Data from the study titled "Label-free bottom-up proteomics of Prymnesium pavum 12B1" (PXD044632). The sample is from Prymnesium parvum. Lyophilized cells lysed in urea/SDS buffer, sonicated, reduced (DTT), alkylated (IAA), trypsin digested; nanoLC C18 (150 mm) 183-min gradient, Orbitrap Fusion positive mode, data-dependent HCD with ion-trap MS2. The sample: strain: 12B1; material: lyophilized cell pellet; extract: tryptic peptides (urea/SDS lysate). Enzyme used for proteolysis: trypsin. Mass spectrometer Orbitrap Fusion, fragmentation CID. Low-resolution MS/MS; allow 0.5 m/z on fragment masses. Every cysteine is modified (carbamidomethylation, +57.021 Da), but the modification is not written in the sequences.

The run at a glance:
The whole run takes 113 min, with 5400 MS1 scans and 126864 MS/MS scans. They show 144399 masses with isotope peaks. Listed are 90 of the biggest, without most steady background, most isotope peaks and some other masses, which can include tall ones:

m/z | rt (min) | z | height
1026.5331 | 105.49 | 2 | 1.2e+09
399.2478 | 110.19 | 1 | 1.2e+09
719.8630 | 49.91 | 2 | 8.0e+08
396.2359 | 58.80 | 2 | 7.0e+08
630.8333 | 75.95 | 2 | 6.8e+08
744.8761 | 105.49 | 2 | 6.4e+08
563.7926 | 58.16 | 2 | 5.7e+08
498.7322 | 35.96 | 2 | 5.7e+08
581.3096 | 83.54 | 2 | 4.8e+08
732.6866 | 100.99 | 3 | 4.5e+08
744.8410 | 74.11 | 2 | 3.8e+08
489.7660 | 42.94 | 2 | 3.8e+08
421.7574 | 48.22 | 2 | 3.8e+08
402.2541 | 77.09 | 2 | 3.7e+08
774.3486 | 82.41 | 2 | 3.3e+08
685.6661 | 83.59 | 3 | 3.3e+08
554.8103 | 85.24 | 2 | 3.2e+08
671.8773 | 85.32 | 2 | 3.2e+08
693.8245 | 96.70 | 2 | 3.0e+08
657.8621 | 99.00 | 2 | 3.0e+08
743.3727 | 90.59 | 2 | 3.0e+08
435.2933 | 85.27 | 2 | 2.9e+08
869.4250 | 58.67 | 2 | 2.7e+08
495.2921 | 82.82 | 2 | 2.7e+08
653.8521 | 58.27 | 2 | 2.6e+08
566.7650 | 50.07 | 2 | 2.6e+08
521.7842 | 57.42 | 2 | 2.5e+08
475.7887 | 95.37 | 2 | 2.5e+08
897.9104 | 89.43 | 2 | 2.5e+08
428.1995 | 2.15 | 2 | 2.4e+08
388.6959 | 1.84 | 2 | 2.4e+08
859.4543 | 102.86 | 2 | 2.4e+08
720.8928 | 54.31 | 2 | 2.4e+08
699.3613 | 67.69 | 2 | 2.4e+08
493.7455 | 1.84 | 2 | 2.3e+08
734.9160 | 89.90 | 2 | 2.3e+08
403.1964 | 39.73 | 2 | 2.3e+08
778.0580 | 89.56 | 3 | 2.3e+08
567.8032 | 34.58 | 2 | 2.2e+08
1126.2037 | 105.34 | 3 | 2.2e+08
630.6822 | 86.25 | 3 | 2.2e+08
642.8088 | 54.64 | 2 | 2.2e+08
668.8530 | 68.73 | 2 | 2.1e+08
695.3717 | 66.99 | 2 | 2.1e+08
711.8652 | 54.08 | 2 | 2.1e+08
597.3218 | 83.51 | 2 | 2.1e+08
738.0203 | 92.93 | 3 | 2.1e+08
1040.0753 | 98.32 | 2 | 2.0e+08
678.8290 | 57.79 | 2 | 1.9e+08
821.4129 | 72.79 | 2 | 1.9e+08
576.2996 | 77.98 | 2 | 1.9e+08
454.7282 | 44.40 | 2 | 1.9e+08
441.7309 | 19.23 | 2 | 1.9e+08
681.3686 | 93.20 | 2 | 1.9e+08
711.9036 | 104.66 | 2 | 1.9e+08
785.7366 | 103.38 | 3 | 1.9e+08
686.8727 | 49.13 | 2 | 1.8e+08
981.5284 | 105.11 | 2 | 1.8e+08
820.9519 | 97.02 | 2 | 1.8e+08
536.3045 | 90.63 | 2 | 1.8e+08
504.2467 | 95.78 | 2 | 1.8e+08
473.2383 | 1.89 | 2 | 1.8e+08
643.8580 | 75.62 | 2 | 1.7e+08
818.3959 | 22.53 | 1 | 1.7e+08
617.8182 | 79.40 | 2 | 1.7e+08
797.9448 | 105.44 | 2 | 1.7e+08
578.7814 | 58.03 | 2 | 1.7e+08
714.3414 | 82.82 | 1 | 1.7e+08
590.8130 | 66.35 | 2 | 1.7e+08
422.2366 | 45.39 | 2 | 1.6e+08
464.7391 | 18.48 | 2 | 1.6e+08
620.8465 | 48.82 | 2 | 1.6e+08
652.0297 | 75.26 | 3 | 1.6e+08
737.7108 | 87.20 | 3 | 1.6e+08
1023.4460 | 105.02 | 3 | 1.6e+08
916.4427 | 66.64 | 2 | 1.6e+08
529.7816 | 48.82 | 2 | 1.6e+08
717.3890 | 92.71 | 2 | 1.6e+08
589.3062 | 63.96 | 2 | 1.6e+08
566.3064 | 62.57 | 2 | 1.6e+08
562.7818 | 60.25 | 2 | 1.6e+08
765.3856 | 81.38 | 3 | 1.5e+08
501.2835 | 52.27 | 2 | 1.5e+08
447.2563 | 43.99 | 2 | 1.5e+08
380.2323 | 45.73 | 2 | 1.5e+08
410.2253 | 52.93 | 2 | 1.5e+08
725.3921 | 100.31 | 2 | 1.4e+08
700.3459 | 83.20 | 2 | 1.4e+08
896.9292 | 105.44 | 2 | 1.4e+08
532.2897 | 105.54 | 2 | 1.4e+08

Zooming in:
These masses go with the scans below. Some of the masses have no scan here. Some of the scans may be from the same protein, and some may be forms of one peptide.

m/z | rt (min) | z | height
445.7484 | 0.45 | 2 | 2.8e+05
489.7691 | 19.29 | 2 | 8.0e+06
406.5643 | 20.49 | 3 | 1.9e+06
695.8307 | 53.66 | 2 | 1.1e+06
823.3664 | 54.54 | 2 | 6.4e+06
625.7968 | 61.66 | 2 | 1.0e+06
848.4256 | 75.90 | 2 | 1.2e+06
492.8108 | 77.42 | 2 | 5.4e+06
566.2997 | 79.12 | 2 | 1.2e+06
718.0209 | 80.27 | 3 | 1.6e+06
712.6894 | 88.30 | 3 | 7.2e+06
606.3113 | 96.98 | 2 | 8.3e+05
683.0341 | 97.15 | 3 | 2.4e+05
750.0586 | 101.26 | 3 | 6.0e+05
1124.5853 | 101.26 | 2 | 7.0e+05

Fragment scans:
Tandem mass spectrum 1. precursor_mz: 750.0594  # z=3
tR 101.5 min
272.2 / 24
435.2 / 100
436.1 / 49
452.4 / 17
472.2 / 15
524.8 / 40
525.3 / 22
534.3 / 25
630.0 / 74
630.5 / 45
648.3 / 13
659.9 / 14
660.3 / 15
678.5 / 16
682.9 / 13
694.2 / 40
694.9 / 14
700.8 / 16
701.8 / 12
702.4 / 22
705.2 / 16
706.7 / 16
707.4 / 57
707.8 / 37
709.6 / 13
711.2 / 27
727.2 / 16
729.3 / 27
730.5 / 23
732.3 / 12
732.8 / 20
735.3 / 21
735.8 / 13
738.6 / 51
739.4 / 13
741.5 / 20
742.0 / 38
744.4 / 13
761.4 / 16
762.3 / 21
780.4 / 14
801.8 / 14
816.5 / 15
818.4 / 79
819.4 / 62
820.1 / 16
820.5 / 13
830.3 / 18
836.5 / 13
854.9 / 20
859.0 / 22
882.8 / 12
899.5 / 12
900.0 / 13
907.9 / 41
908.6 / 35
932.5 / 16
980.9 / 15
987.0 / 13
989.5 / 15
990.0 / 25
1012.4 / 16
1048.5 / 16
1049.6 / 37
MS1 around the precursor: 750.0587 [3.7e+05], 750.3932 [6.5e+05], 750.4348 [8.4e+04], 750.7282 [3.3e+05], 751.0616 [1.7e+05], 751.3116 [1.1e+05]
Plausible peptides:
1) VCIVGSITGNTNTIGGGLVYPR - 90%
Source protein: protochlorophyllide reductase (AB1Y20_002496, A0AB34JB86)
Annotated peaks:
m/z 272.2: y2
m/z 435.2: y3
m/z 472.2: b4
m/z 534.3: y4
m/z 729.3: b7
m/z 761.4: y7
m/z 818.4: y8
m/z 907.9: b19^2

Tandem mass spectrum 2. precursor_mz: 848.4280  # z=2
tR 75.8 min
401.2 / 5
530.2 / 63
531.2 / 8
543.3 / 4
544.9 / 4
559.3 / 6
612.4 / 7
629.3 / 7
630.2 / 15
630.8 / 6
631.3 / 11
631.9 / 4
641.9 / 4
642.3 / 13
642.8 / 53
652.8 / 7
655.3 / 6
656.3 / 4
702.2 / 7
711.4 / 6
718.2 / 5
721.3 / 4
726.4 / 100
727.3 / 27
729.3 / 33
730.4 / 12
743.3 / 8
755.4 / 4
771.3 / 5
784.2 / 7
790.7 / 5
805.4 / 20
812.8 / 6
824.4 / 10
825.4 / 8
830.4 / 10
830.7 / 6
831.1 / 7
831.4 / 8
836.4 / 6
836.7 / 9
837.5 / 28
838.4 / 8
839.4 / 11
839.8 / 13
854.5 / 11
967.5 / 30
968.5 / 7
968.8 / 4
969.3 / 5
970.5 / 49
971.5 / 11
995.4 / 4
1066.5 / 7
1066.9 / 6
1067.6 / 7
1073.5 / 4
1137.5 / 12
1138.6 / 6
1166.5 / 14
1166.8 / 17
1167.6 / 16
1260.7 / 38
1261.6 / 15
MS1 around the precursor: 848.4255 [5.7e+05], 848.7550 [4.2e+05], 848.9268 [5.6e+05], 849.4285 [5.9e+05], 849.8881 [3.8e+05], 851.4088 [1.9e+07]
Plausible peptides:
1) ADDSAVAVLQPVPEER - 99%
Source protein: Carbohydrate kinase FGGY C-terminal domain-containing protein (AB1Y20_004797, A0AB34IXG6)
Annotated peaks:
m/z 530.2: y4
m/z 559.3: b6
m/z 629.3: y5
m/z 630.2: b7
m/z 711.4: b8-18
m/z 726.4: y6
m/z 727.3: y6+i
m/z 729.3: b8
m/z 730.4: b8+i
m/z 755.4: y14^2
m/z 824.4: b9-18
m/z 836.4: y7-18
m/z 837.5: y7-17
m/z 838.4: y7-17+i
m/z 839.4: p-18^2
m/z 854.5: y7
m/z 967.5: y8
m/z 968.5: y8+i
m/z 970.5: b10
m/z 971.5: b10+i
m/z 1066.5: y9
m/z 1137.5: y10
m/z 1166.8: b12
m/z 1167.6: b12+i

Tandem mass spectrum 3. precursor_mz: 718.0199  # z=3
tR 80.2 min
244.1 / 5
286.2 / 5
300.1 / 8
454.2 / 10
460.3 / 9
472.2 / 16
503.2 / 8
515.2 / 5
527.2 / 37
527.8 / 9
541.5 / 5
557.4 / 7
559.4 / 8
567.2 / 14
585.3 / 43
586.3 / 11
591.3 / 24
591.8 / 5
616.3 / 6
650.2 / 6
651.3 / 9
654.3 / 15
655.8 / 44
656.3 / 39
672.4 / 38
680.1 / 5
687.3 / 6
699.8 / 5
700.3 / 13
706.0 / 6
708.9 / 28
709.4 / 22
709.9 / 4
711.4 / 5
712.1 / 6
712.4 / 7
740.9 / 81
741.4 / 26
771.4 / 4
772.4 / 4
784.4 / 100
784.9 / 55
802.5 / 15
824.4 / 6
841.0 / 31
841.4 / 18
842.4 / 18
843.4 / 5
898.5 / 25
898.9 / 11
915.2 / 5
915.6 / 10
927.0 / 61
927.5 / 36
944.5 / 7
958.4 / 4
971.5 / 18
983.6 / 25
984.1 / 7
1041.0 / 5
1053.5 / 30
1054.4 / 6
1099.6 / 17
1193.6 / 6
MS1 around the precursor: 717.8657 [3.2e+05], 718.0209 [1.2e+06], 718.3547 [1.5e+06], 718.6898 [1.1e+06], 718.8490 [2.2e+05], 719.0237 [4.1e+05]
Plausible peptides:
1) ADLGDLSGLEKPGYTM[Oxidation]VNGAK - 99%
Source protein: protochlorophyllide reductase (AB1Y20_002496, A0AB34JB86)
Annotated peaks:
m/z 300.1: b3
m/z 454.2: b5-18
m/z 472.2: b5
m/z 527.2: y10^2
m/z 541.5: b11-18^2
m/z 567.2: b6-18
m/z 585.3: b6
m/z 586.3: b6+i
m/z 591.3: y11^2
m/z 654.3: b7-18
m/z 655.8: y12^2
m/z 672.4: b7
m/z 700.3: b14-17^2 or b14-18^2
m/z 708.9: b14^2
m/z 711.4: b8-18
m/z 740.9: y14^2
m/z 784.4: y15^2
m/z 841.0: y16^2
m/z 842.4: b9
m/z 843.4: b9+i
m/z 898.5: y17^2
m/z 927.0: y18^2
m/z 971.5: b10
m/z 983.6: y19^2
m/z 1041.0: y20^2
m/z 1053.5: y10
m/z 1054.4: y10+i
m/z 1099.6: b11

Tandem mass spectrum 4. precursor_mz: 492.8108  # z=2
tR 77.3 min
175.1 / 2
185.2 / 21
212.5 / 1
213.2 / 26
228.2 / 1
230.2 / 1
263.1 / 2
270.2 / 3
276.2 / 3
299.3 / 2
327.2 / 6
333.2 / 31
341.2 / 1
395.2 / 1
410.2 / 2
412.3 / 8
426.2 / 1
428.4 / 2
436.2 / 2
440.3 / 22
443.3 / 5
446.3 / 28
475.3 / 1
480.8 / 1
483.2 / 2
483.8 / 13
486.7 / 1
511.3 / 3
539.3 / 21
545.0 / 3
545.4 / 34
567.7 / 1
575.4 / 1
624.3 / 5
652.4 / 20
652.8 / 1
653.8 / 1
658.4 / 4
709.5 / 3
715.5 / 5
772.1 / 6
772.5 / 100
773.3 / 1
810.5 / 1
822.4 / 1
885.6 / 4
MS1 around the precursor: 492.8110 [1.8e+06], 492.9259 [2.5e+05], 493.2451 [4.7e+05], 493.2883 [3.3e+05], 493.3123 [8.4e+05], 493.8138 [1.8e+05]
Plausible peptides:
1) VLGGLVLGTR - 99%
Source protein: protochlorophyllide reductase (AB1Y20_002496, A0AB34JB86)
Annotated peaks:
m/z 175.1: y1
m/z 185.2: a2
m/z 213.2: b2
m/z 270.2: b3
m/z 276.2: y2
m/z 327.2: b4
m/z 333.2: y3
m/z 412.3: a5
m/z 440.3: b5
m/z 443.3: y9^2
m/z 446.3: y4
m/z 483.8: p-18^2
m/z 511.3: a6
m/z 539.3: b6
m/z 545.4: y5
m/z 652.4: b7
m/z 658.4: y6
m/z 709.5: b8
m/z 715.5: y7
m/z 772.5: y8
m/z 810.5: b9
m/z 885.6: y9

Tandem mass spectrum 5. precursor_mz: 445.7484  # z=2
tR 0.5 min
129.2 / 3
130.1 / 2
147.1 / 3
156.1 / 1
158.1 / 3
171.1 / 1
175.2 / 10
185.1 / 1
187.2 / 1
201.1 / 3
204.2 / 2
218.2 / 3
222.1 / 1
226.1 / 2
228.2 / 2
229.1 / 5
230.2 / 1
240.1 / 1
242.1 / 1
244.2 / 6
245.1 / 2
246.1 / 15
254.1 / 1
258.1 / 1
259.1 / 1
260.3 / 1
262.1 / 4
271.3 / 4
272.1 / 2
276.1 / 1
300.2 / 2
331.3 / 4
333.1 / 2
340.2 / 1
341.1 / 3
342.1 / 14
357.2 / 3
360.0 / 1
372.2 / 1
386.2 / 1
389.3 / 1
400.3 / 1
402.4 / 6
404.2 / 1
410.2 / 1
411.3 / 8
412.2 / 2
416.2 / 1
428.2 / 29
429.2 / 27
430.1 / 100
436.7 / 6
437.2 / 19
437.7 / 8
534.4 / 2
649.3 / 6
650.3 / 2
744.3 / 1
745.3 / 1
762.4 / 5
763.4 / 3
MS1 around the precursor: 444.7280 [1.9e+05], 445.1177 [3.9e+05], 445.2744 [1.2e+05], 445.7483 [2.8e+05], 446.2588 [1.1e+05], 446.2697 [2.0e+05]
Plausible peptides:
1) KDADSKVK - 75%
2) KLDTANTK - 10%
3) something unlisted - 15%
The evidence is split between these peptides.
Source protein: SecA DEAD-like N-terminal domain-containing protein (AB1Y20_017500, A0AB34JLG4), if the peptide is right
Annotated peaks (top candidate):
m/z 129.2: y1-18
m/z 147.1: y1
m/z 229.1: y2-17
m/z 244.2: b2
m/z 246.1: y2
m/z 357.2: y3-17
m/z 430.1: b4
m/z 436.7: p-18^2
m/z 762.4: y7
m/z 763.4: y7+i

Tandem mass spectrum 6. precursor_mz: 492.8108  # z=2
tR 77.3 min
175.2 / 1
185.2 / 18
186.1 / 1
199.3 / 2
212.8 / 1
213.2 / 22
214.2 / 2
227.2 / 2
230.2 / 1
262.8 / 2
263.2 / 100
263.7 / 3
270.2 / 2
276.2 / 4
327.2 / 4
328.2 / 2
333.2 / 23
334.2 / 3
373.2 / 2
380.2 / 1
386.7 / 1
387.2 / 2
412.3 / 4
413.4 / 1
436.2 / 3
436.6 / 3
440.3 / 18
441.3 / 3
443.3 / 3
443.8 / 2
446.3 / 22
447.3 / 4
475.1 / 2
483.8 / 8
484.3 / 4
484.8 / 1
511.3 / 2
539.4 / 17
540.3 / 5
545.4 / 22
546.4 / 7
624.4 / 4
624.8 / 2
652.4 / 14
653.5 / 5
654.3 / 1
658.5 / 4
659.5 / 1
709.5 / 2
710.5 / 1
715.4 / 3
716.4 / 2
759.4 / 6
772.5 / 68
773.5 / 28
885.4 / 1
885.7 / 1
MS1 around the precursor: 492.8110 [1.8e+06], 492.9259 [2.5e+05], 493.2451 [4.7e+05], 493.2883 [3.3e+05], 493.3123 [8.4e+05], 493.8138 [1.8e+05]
The same precursor as scan 4 and at about the same time. Recurring here: that scan's y2, y3, y4, y5, y6, y7, y8 and y9^2.
Plausible peptides:
1) VLGGLVLGTR - 99%
Source protein: protochlorophyllide reductase (AB1Y20_002496, A0AB34JB86)
Annotated peaks:
m/z 185.2: a2
m/z 213.2: b2
m/z 276.2: y2
m/z 327.2: b4
m/z 333.2: y3
m/z 412.3: a5
m/z 440.3: b5
m/z 441.3: b5+i
m/z 443.3: y9^2
m/z 446.3: y4
m/z 447.3: y4+i
m/z 483.8: p-18^2
m/z 539.4: b6
m/z 540.3: b6+i
m/z 545.4: y5
m/z 546.4: y5+i
m/z 652.4: b7
m/z 653.5: b7+i
m/z 658.5: y6
m/z 659.5: y6+i
m/z 709.5: b8
m/z 710.5: b8+i
m/z 715.4: y7
m/z 716.4: y7+i
m/z 772.5: y8
m/z 773.5: y8+i

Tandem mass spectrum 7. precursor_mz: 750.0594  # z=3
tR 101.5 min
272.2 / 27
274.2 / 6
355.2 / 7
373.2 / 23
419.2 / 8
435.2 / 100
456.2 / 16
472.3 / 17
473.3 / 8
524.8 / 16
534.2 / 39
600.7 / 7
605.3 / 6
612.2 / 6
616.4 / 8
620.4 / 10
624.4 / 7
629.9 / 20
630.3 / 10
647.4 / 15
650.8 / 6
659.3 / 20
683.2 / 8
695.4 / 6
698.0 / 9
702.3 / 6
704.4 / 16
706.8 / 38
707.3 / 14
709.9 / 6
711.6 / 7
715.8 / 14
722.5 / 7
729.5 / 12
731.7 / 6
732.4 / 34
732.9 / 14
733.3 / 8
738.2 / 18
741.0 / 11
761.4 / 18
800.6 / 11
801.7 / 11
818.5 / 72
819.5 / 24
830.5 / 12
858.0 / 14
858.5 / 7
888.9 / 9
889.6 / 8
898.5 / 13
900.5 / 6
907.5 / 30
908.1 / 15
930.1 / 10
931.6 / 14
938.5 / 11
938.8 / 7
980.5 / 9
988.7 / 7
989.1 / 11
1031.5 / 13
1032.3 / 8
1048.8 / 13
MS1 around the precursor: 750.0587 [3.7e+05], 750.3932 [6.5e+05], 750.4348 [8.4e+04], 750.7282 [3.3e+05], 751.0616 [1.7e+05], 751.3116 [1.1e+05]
The same precursor as scan 1 and at about the same time. Shared peaks include scan 1's b4, b7, b19^2, y2, y3, y4, y7 and y8.
Plausible peptides:
1) VCIVGSITGNTNTIGGGLVYPR - 99%
Source protein: protochlorophyllide reductase (AB1Y20_002496, A0AB34JB86)
Annotated peaks:
m/z 272.2: y2
m/z 355.2: b3-18
m/z 373.2: b3
m/z 435.2: y3
m/z 472.3: b4
m/z 534.2: y4
m/z 624.4: y12^2
m/z 647.4: y5
m/z 659.3: b13^2
m/z 704.4: y6
m/z 706.8: b14-18^2
m/z 709.9: y14^2
m/z 715.8: b14^2
m/z 729.5: b7
m/z 761.4: y7
m/z 801.7: b17^2
m/z 818.5: y8
m/z 819.5: y8+i
m/z 830.5: b8
m/z 858.0: b18^2
m/z 888.9: y18^2
m/z 898.5: b19-18^2
m/z 907.5: b19^2
m/z 931.6: y9
m/z 938.5: y19^2
m/z 989.1: b20^2

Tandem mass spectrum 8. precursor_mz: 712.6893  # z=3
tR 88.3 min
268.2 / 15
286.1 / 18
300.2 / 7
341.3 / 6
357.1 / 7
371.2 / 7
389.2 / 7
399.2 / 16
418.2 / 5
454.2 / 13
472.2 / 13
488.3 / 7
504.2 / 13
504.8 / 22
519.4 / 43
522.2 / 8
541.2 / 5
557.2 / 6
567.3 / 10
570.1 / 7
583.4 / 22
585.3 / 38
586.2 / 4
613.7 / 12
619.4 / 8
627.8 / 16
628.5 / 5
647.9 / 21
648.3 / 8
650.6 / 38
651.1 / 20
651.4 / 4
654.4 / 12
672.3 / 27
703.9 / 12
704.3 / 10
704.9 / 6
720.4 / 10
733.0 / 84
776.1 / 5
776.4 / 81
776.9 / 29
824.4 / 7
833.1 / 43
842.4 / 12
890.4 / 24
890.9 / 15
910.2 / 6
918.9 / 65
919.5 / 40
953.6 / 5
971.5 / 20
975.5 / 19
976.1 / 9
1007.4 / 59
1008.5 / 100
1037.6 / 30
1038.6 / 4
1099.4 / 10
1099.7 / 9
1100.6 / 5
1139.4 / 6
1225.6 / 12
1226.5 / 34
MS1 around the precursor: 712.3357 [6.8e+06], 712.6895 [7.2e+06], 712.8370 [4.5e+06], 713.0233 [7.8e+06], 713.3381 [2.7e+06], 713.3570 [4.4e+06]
Compared with scan 3, this peptide measures about 15.99 Da lighter. Shared peaks include that scan's b3, b5, b6, b7, b9, b10 and b11. Shifted by that mass, divided by the ion's charge: that scan's y10 to 1037.6, y10^2 to 519.4, y11^2 to 583.4, y12^2 to 647.9, y14^2 to 733.0.
Plausible peptides:
1) ADLGDLSGLEKPGYTMVNGAK - 99%
Source protein: protochlorophyllide reductase (AB1Y20_002496, A0AB34JB86)
Annotated peaks:
m/z 300.2: b3
m/z 357.1: b4
m/z 371.2: y4-18
m/z 389.2: y4
m/z 454.2: b5-18
m/z 472.2: b5
m/z 488.3: y5
m/z 519.4: y10^2
m/z 567.3: b6-18
m/z 583.4: y11^2
m/z 585.3: b6
m/z 586.2: b6+i
m/z 619.4: y6
m/z 627.8: b13^2
m/z 647.9: y12^2
m/z 651.1: y19^3
m/z 654.4: b7-18
m/z 672.3: b7
m/z 704.3: y13^2
m/z 720.4: y7
m/z 733.0: y14^2
m/z 776.4: y15^2
m/z 833.1: y16^2
m/z 842.4: b9
m/z 890.4: y17^2
m/z 910.2: y18-18^2
m/z 918.9: y18^2
m/z 953.6: b10-18
m/z 971.5: b10
m/z 975.5: y19^2
m/z 1037.6: y10
m/z 1038.6: y10+i
m/z 1099.7: b11
m/z 1100.6: b11+i

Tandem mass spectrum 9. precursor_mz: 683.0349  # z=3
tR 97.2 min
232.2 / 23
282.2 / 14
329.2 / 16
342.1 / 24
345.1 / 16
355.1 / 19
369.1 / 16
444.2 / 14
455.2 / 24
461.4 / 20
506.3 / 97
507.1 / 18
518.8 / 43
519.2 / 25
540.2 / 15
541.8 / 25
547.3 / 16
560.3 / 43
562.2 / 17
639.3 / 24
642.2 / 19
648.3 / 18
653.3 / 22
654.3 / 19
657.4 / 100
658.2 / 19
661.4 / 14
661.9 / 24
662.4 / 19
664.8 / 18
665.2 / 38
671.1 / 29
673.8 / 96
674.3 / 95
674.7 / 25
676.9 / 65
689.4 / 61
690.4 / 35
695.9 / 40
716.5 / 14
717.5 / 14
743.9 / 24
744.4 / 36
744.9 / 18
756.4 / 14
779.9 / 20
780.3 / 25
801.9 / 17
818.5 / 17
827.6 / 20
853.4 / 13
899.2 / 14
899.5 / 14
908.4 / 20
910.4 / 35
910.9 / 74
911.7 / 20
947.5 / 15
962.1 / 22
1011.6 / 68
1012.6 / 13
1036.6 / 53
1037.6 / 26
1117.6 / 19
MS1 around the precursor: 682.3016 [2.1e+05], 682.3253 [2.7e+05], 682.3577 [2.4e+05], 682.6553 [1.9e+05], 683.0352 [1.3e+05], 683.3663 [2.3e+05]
Plausible peptides:
1) EHVFELPLAPSGLPAAAATR - 90%
Source protein: Calponin-homology (CH) domain-containing protein (AB1Y20_016507, A0AB34I9Y0)
Annotated peaks:
m/z 329.2: y3-18 or y7^2
m/z 506.3: y11^2
m/z 518.8: b9^2
m/z 541.8: y12^2
m/z 560.3: y6
m/z 639.3: b12^2 or y7-18
m/z 642.2: b5
m/z 657.4: y7
m/z 658.2: y7+i
m/z 695.9: b13^2
m/z 744.4: b14^2
m/z 780.3: b15^2
m/z 827.6: y9
m/z 947.5: b8-18
m/z 1011.6: y11
m/z 1012.6: y11+i
m/z 1036.6: b9
m/z 1037.6: b9+i

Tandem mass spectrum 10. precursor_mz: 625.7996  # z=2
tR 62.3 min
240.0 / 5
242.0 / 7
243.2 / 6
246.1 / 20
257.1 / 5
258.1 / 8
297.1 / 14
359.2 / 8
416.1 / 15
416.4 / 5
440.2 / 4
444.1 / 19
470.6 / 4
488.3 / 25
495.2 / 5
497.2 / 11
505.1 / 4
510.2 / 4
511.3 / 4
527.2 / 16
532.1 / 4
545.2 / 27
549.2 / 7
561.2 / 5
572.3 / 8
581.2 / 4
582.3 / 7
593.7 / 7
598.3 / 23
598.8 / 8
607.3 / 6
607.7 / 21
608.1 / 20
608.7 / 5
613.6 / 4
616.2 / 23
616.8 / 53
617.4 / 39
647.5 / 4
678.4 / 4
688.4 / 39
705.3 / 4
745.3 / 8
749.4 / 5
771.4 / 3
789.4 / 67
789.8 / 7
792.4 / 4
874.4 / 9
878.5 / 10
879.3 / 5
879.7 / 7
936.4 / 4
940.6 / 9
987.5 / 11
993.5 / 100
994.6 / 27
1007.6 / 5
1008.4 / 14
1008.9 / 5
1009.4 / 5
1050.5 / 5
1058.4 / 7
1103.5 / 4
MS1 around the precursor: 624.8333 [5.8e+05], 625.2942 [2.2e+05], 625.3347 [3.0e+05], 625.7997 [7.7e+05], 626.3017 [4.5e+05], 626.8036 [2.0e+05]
Plausible peptides:
1) EQGFTAEELAR - 99%
Source protein: Carbohydrate kinase FGGY C-terminal domain-containing protein (AB1Y20_004797, A0AB34IXG6)
Annotated peaks:
m/z 240.0: b2-18
m/z 246.1: y2
m/z 258.1: b2
m/z 297.1: b3-18
m/z 359.2: y3
m/z 444.1: b4-18
m/z 488.3: y4
m/z 497.2: y9^2
m/z 545.2: b5-18
m/z 616.2: b6-18
m/z 616.8: p-18^2
m/z 617.4: y5
m/z 688.4: y6
m/z 745.3: b7-18
m/z 771.4: y7-18
m/z 789.4: y7
m/z 874.4: b8-18
m/z 936.4: y8
m/z 987.5: b9-18
m/z 993.5: y9
m/z 994.6: y9+i
m/z 1103.5: y10-18

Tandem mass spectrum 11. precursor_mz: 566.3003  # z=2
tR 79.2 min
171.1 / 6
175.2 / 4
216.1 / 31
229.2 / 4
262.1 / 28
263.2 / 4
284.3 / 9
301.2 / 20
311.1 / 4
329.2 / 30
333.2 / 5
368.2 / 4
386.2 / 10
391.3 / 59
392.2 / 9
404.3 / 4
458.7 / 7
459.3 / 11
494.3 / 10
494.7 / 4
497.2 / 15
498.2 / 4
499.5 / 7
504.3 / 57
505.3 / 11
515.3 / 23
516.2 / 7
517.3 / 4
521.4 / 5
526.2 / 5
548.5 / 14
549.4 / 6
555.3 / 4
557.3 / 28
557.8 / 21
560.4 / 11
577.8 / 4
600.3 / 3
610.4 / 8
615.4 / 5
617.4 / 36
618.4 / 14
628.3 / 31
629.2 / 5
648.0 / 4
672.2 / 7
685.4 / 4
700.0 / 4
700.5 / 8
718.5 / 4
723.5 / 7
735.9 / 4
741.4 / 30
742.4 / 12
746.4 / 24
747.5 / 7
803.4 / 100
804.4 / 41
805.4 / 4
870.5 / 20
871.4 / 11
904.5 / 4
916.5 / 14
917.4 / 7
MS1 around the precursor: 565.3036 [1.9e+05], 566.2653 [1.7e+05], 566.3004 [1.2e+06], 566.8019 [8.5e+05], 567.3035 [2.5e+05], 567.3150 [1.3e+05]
Plausible peptides:
1) SGALGEILESR - 99%
Source protein: Carbohydrate kinase FGGY C-terminal domain-containing protein (AB1Y20_004797, A0AB34IXG6)
Annotated peaks:
m/z 175.2: y1
m/z 216.1: b3
m/z 262.1: y2
m/z 301.2: a4
m/z 311.1: b4-18
m/z 329.2: b4
m/z 368.2: b5-18
m/z 386.2: b5
m/z 391.3: y3
m/z 392.2: y3+i
m/z 458.7: y8^2
m/z 494.3: y9^2
m/z 497.2: b6-18
m/z 498.2: b6-18+i
m/z 504.3: y4
m/z 505.3: y4+i
m/z 515.3: b6
m/z 516.2: b6+i
m/z 557.3: p-18^2
m/z 610.4: b7-18
m/z 617.4: y5
m/z 618.4: y5+i
m/z 628.3: b7
m/z 629.2: b7+i
m/z 723.5: b8-18
m/z 741.4: b8
m/z 742.4: b8+i
m/z 746.4: y6
m/z 747.5: y6+i
m/z 803.4: y7
m/z 804.4: y7+i
m/z 870.5: b9
m/z 871.4: b9+i
m/z 916.5: y8
m/z 917.4: y8+i

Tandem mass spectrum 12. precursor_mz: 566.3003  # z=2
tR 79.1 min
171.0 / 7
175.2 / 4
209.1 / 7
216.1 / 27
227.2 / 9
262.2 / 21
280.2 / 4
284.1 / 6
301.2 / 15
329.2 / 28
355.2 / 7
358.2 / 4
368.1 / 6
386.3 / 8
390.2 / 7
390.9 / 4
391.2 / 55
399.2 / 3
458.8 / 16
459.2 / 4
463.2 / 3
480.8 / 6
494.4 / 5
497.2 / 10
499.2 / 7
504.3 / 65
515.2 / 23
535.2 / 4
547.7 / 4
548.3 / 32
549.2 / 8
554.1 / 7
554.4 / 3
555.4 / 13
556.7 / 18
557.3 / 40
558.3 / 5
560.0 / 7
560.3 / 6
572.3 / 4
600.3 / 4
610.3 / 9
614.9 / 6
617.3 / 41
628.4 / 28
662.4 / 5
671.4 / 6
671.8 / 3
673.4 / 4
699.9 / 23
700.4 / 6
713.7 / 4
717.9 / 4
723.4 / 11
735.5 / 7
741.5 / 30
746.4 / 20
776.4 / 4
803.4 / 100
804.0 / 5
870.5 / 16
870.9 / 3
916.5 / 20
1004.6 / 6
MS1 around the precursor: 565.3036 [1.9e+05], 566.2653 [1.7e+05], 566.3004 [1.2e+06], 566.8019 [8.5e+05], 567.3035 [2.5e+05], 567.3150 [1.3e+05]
The same precursor as scan 11 and at about the same time. Shared peaks include that scan's y3, y4, y5, y6, y7, y8, y8^2 and y9^2.
Plausible peptides:
1) SGALGEILESR - 99%
Source protein: Carbohydrate kinase FGGY C-terminal domain-containing protein (AB1Y20_004797, A0AB34IXG6)
Annotated peaks:
m/z 175.2: y1
m/z 216.1: b3
m/z 262.2: y2
m/z 301.2: a4
m/z 329.2: b4
m/z 358.2: a5
m/z 368.1: b5-18
m/z 386.3: b5
m/z 391.2: y3
m/z 458.8: y8^2
m/z 494.4: y9^2
m/z 497.2: b6-18
m/z 504.3: y4
m/z 515.2: b6
m/z 557.3: p-18^2
m/z 610.3: b7-18
m/z 617.3: y5
m/z 628.4: b7
m/z 723.4: b8-18
m/z 741.5: b8
m/z 746.4: y6
m/z 803.4: y7
m/z 870.5: b9
m/z 916.5: y8

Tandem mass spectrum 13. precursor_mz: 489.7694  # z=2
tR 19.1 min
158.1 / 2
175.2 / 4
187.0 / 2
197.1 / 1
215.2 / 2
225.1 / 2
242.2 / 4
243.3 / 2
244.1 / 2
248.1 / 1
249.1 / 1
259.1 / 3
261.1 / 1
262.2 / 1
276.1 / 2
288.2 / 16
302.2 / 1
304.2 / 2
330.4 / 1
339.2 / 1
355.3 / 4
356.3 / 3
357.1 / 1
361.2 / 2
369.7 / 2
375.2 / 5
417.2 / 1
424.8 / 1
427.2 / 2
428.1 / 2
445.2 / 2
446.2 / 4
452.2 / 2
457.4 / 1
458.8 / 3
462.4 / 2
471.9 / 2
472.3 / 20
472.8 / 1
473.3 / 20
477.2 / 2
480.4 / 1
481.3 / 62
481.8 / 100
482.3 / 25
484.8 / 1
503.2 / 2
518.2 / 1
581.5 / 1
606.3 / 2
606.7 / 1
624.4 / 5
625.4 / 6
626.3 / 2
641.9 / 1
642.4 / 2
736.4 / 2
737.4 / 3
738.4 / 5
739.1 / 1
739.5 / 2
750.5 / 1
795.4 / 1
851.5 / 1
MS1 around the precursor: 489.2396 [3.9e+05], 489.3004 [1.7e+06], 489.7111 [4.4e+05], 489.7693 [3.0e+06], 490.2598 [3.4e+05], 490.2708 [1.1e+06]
Plausible peptides: unassigned

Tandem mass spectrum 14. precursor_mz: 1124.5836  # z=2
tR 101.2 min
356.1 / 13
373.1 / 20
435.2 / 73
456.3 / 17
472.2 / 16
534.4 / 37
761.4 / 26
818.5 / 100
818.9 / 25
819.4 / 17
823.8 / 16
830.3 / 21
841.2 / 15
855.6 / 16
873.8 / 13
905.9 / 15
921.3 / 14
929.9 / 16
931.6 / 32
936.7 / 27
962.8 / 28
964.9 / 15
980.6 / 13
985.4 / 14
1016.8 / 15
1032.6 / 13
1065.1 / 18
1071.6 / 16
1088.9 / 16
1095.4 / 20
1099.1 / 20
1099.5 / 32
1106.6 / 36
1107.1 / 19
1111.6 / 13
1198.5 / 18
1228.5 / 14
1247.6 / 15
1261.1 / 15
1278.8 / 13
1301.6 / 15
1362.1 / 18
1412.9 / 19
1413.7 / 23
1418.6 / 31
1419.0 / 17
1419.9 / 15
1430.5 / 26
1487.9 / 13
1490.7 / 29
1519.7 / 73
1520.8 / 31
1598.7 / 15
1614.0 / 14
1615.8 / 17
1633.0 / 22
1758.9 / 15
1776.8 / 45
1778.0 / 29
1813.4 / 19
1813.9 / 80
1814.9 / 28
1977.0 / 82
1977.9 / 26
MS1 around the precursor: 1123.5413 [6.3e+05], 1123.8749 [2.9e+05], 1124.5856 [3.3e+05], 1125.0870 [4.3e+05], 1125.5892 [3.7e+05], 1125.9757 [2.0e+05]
Same neutral mass as scan 1, in a different charge state and at about the same time. The peaks in common include that scan's b4, y3, y4, y7 and y8.
Plausible peptides:
1) VCIVGSITGNTNTIGGGLVYPR - 99%
Source protein: protochlorophyllide reductase (AB1Y20_002496, A0AB34JB86)
Annotated peaks:
m/z 373.1: b3
m/z 435.2: y3
m/z 472.2: b4
m/z 534.4: y4
m/z 761.4: y7
m/z 818.5: y8
m/z 830.3: b8
m/z 931.6: y9
m/z 1032.6: y10
m/z 1198.5: b12-18
m/z 1247.6: y12
m/z 1413.7: b14-17
m/z 1418.6: y14
m/z 1430.5: b14
m/z 1487.9: b15
m/z 1519.7: y15
m/z 1520.8: y15+i
m/z 1615.8: y16-17
m/z 1633.0: y16
m/z 1758.9: y18-18
m/z 1776.8: y18
m/z 1778.0: y18+i
m/z 1813.9: b19
m/z 1814.9: b19+i
m/z 1977.0: b20
m/z 1977.9: b20+i

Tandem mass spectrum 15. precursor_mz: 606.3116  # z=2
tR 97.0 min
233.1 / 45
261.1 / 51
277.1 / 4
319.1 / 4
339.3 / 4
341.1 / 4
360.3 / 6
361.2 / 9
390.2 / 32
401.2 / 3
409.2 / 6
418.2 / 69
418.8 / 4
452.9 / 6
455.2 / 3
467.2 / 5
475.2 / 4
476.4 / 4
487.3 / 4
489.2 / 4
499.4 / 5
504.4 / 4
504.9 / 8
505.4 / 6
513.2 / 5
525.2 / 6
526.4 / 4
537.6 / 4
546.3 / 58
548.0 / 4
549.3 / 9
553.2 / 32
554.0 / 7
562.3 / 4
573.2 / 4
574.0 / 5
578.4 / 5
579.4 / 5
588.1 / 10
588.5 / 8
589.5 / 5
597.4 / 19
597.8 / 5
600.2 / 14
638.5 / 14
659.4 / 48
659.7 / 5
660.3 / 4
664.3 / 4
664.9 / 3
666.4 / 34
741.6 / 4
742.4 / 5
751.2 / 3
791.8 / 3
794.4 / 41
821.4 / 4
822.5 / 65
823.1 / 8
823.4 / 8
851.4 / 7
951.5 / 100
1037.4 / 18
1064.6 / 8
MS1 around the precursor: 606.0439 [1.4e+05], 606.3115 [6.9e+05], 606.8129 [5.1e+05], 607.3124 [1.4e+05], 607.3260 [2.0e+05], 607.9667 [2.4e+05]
Plausible peptides:
1) IM[Oxidation]EYIRSQR - 99%
Source protein: 5'-3' exoribonuclease 2 (AB1Y20_021176, A0AB34JJD9)
Annotated peaks:
m/z 233.1: a2
m/z 261.1: b2
m/z 390.2: y3 or b3
m/z 525.2: a4
m/z 546.3: y4
m/z 553.2: b4
m/z 597.4: p-18^2
m/z 659.4: y5
m/z 666.4: b5
m/z 822.5: y6
m/z 951.5: y7
m/z 1037.4: b8

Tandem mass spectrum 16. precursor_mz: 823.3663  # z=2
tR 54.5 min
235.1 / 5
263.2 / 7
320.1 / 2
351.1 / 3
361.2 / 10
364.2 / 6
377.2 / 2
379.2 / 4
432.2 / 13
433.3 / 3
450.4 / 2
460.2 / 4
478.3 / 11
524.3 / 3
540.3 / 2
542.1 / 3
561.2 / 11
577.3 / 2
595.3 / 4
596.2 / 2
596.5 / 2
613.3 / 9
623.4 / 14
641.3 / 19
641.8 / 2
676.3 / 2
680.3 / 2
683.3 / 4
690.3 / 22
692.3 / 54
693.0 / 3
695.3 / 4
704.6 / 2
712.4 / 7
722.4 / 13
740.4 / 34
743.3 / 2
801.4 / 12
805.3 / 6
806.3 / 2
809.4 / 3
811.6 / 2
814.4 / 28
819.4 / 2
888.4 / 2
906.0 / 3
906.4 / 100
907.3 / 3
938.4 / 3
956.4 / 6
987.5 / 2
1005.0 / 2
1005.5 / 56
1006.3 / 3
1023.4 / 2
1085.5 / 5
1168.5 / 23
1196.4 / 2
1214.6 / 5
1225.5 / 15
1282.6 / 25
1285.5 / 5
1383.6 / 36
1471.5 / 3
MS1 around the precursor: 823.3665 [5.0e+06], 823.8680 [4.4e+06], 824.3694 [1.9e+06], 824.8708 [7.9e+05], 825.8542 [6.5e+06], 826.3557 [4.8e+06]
Plausible peptides:
1) YVTGGYVSEEEAGER - 99%
Source protein: protochlorophyllide reductase (AB1Y20_002496, A0AB34JB86)
Annotated peaks:
m/z 235.1: a2
m/z 263.2: b2
m/z 361.2: y3
m/z 364.2: b3
m/z 432.2: y4
m/z 433.3: y4+i
m/z 460.2: b5-18
m/z 478.3: b5
m/z 561.2: y5
m/z 613.3: a6 or y11^2
m/z 623.4: b6-18
m/z 641.3: b6
m/z 683.3: y13-18^2
m/z 690.3: y6
m/z 692.3: y13^2
m/z 712.4: a7
m/z 722.4: b7-18
m/z 740.4: b7
m/z 801.4: y7-18
m/z 809.4: b8-18
m/z 814.4: p-18^2
m/z 819.4: y7
m/z 888.4: y8-18
m/z 906.4: y8
m/z 907.3: y8+i
m/z 938.4: b9-18
m/z 956.4: b9
m/z 987.5: y9-18
m/z 1005.5: y9
m/z 1085.5: b10
m/z 1168.5: y10
m/z 1196.4: b11-18
m/z 1214.6: b11
m/z 1225.5: y11
m/z 1282.6: y12
m/z 1285.5: b12
m/z 1383.6: y13
m/z 1471.5: b14

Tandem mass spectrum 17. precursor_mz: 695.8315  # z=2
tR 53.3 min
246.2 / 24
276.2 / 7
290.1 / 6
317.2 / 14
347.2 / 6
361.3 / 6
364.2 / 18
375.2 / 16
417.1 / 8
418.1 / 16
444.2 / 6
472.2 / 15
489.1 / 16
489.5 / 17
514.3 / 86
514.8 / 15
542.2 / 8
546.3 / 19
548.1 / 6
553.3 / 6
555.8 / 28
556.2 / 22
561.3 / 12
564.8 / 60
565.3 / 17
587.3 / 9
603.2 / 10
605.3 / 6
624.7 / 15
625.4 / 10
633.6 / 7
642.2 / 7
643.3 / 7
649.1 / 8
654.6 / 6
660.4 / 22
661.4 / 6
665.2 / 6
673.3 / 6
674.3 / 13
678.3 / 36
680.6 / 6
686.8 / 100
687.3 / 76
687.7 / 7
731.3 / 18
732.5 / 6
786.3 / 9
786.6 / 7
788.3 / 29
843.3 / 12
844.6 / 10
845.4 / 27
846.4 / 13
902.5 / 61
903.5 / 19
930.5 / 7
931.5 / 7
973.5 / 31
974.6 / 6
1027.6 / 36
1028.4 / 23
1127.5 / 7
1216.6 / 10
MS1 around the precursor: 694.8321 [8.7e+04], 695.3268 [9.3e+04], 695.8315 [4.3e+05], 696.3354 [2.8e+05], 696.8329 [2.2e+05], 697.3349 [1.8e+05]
Plausible peptides:
1) AAFQAGGGADDIAAR - 90%
Source protein: Calponin-homology (CH) domain-containing protein (AB1Y20_016507, A0AB34I9Y0)
Annotated peaks:
m/z 246.2: y2
m/z 290.1: b3
m/z 317.2: y3
m/z 418.1: b4
m/z 472.2: b5-17
m/z 489.5: b5
m/z 546.3: b6
m/z 603.2: b7
m/z 660.4: y6 or b8
m/z 686.8: p-18^2
m/z 731.3: y7 or b9
m/z 788.3: y8
m/z 845.4: y9
m/z 902.5: y10
m/z 903.5: y10+i
m/z 973.5: y11
m/z 974.6: y11+i
m/z 1127.5: b13-18
m/z 1216.6: b14

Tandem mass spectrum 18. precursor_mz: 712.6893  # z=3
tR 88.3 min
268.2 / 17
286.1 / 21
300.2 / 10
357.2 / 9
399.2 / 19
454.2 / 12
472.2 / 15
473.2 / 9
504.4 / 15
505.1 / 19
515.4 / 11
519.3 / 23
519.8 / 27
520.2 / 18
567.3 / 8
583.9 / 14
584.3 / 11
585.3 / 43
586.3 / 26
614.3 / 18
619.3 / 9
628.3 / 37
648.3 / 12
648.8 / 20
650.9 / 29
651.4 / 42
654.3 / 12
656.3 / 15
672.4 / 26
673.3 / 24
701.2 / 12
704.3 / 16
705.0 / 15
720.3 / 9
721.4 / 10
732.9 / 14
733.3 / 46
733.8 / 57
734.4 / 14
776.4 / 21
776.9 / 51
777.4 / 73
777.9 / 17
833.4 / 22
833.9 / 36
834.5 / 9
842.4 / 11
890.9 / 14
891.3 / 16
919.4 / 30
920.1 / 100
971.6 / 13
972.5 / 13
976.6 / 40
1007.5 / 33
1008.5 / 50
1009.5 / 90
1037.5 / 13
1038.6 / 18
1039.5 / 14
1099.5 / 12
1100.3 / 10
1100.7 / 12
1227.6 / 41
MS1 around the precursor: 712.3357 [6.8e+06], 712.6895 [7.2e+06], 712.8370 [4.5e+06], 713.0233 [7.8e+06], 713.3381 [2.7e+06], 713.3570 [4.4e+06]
The same precursor as scan 8 and at about the same time. Recurring here: that scan's y12^2, y13^2, y14^2, y15^2, y16^2, y17^2, y18^2 and y19^3.
Plausible peptides:
1) ADLGDLSGLEKPGYTMVNGAK - 98%
Source protein: protochlorophyllide reductase (AB1Y20_002496, A0AB34JB86)
Annotated peaks:
m/z 300.2: b3
m/z 357.2: b4
m/z 454.2: b5-18
m/z 472.2: b5
m/z 519.3: y10^2
m/z 567.3: b6-18
m/z 585.3: b6
m/z 619.3: y6
m/z 648.3: y12^2
m/z 650.9: y19^3
m/z 654.3: b7-18
m/z 672.4: b7
m/z 704.3: y13^2
m/z 720.3: y7
m/z 733.3: y14^2
m/z 776.4: y15^2
m/z 833.4: y16^2
m/z 842.4: b9
m/z 890.9: y17^2
m/z 919.4: y18^2
m/z 971.6: b10
m/z 1037.5: y10
m/z 1099.5: b11

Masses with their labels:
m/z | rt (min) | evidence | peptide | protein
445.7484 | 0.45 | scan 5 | KDADSKVK (uncertain) | SecA DEAD-like N-terminal domain-containing protein (A0AB34JLG4), if the peptide is right
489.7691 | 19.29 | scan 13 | no label | -
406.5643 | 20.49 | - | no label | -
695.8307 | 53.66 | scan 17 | AAFQAGGGADDIAAR | Calponin-homology (CH) domain-containing protein (A0AB34I9Y0)
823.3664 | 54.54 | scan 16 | YVTGGYVSEEEAGER | protochlorophyllide reductase (A0AB34JB86)
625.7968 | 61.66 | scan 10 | EQGFTAEELAR | Carbohydrate kinase FGGY C-terminal domain-containing protein (A0AB34IXG6)
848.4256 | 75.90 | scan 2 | ADDSAVAVLQPVPEER | Carbohydrate kinase FGGY C-terminal domain-containing protein (A0AB34IXG6)
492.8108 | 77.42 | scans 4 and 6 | VLGGLVLGTR | protochlorophyllide reductase (A0AB34JB86)
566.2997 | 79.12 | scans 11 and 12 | SGALGEILESR | Carbohydrate kinase FGGY C-terminal domain-containing protein (A0AB34IXG6)
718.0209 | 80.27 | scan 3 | ADLGDLSGLEKPGYTM[Oxidation]VNGAK | protochlorophyllide reductase (A0AB34JB86)
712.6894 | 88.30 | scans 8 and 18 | ADLGDLSGLEKPGYTMVNGAK | protochlorophyllide reductase (A0AB34JB86)
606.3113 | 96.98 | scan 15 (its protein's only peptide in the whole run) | IM[Oxidation]EYIRSQR | 5'-3' exoribonuclease 2 (A0AB34JJD9) (rests on one peptide)
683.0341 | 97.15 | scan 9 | EHVFELPLAPSGLPAAAATR | Calponin-homology (CH) domain-containing protein (A0AB34I9Y0)
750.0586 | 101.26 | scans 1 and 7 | VCIVGSITGNTNTIGGGLVYPR | protochlorophyllide reductase (A0AB34JB86)
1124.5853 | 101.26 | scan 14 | VCIVGSITGNTNTIGGGLVYPR | protochlorophyllide reductase (A0AB34JB86)

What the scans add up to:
- Scans 1, 3, 4, 6, 7, 8, 14, 16 and 18: 4 peptides of protochlorophyllide reductase (AB1Y20_002496, A0AB34JB86). These scans cover residues 64-73, 208-250 and 314-328 of its 412 residues.
- Scans 2, 10, 11 and 12: 3 peptides of Carbohydrate kinase FGGY C-terminal domain-containing protein (AB1Y20_004797, A0AB34IXG6). These scans cover residues 220-230, 331-341 and 372-387 of its 463 residues.
- Scans 9 and 17: 2 peptides of Calponin-homology (CH) domain-containing protein (AB1Y20_016507, A0AB34I9Y0). These scans cover residues 1089-1108 and 1862-1876 of its 2862 residues.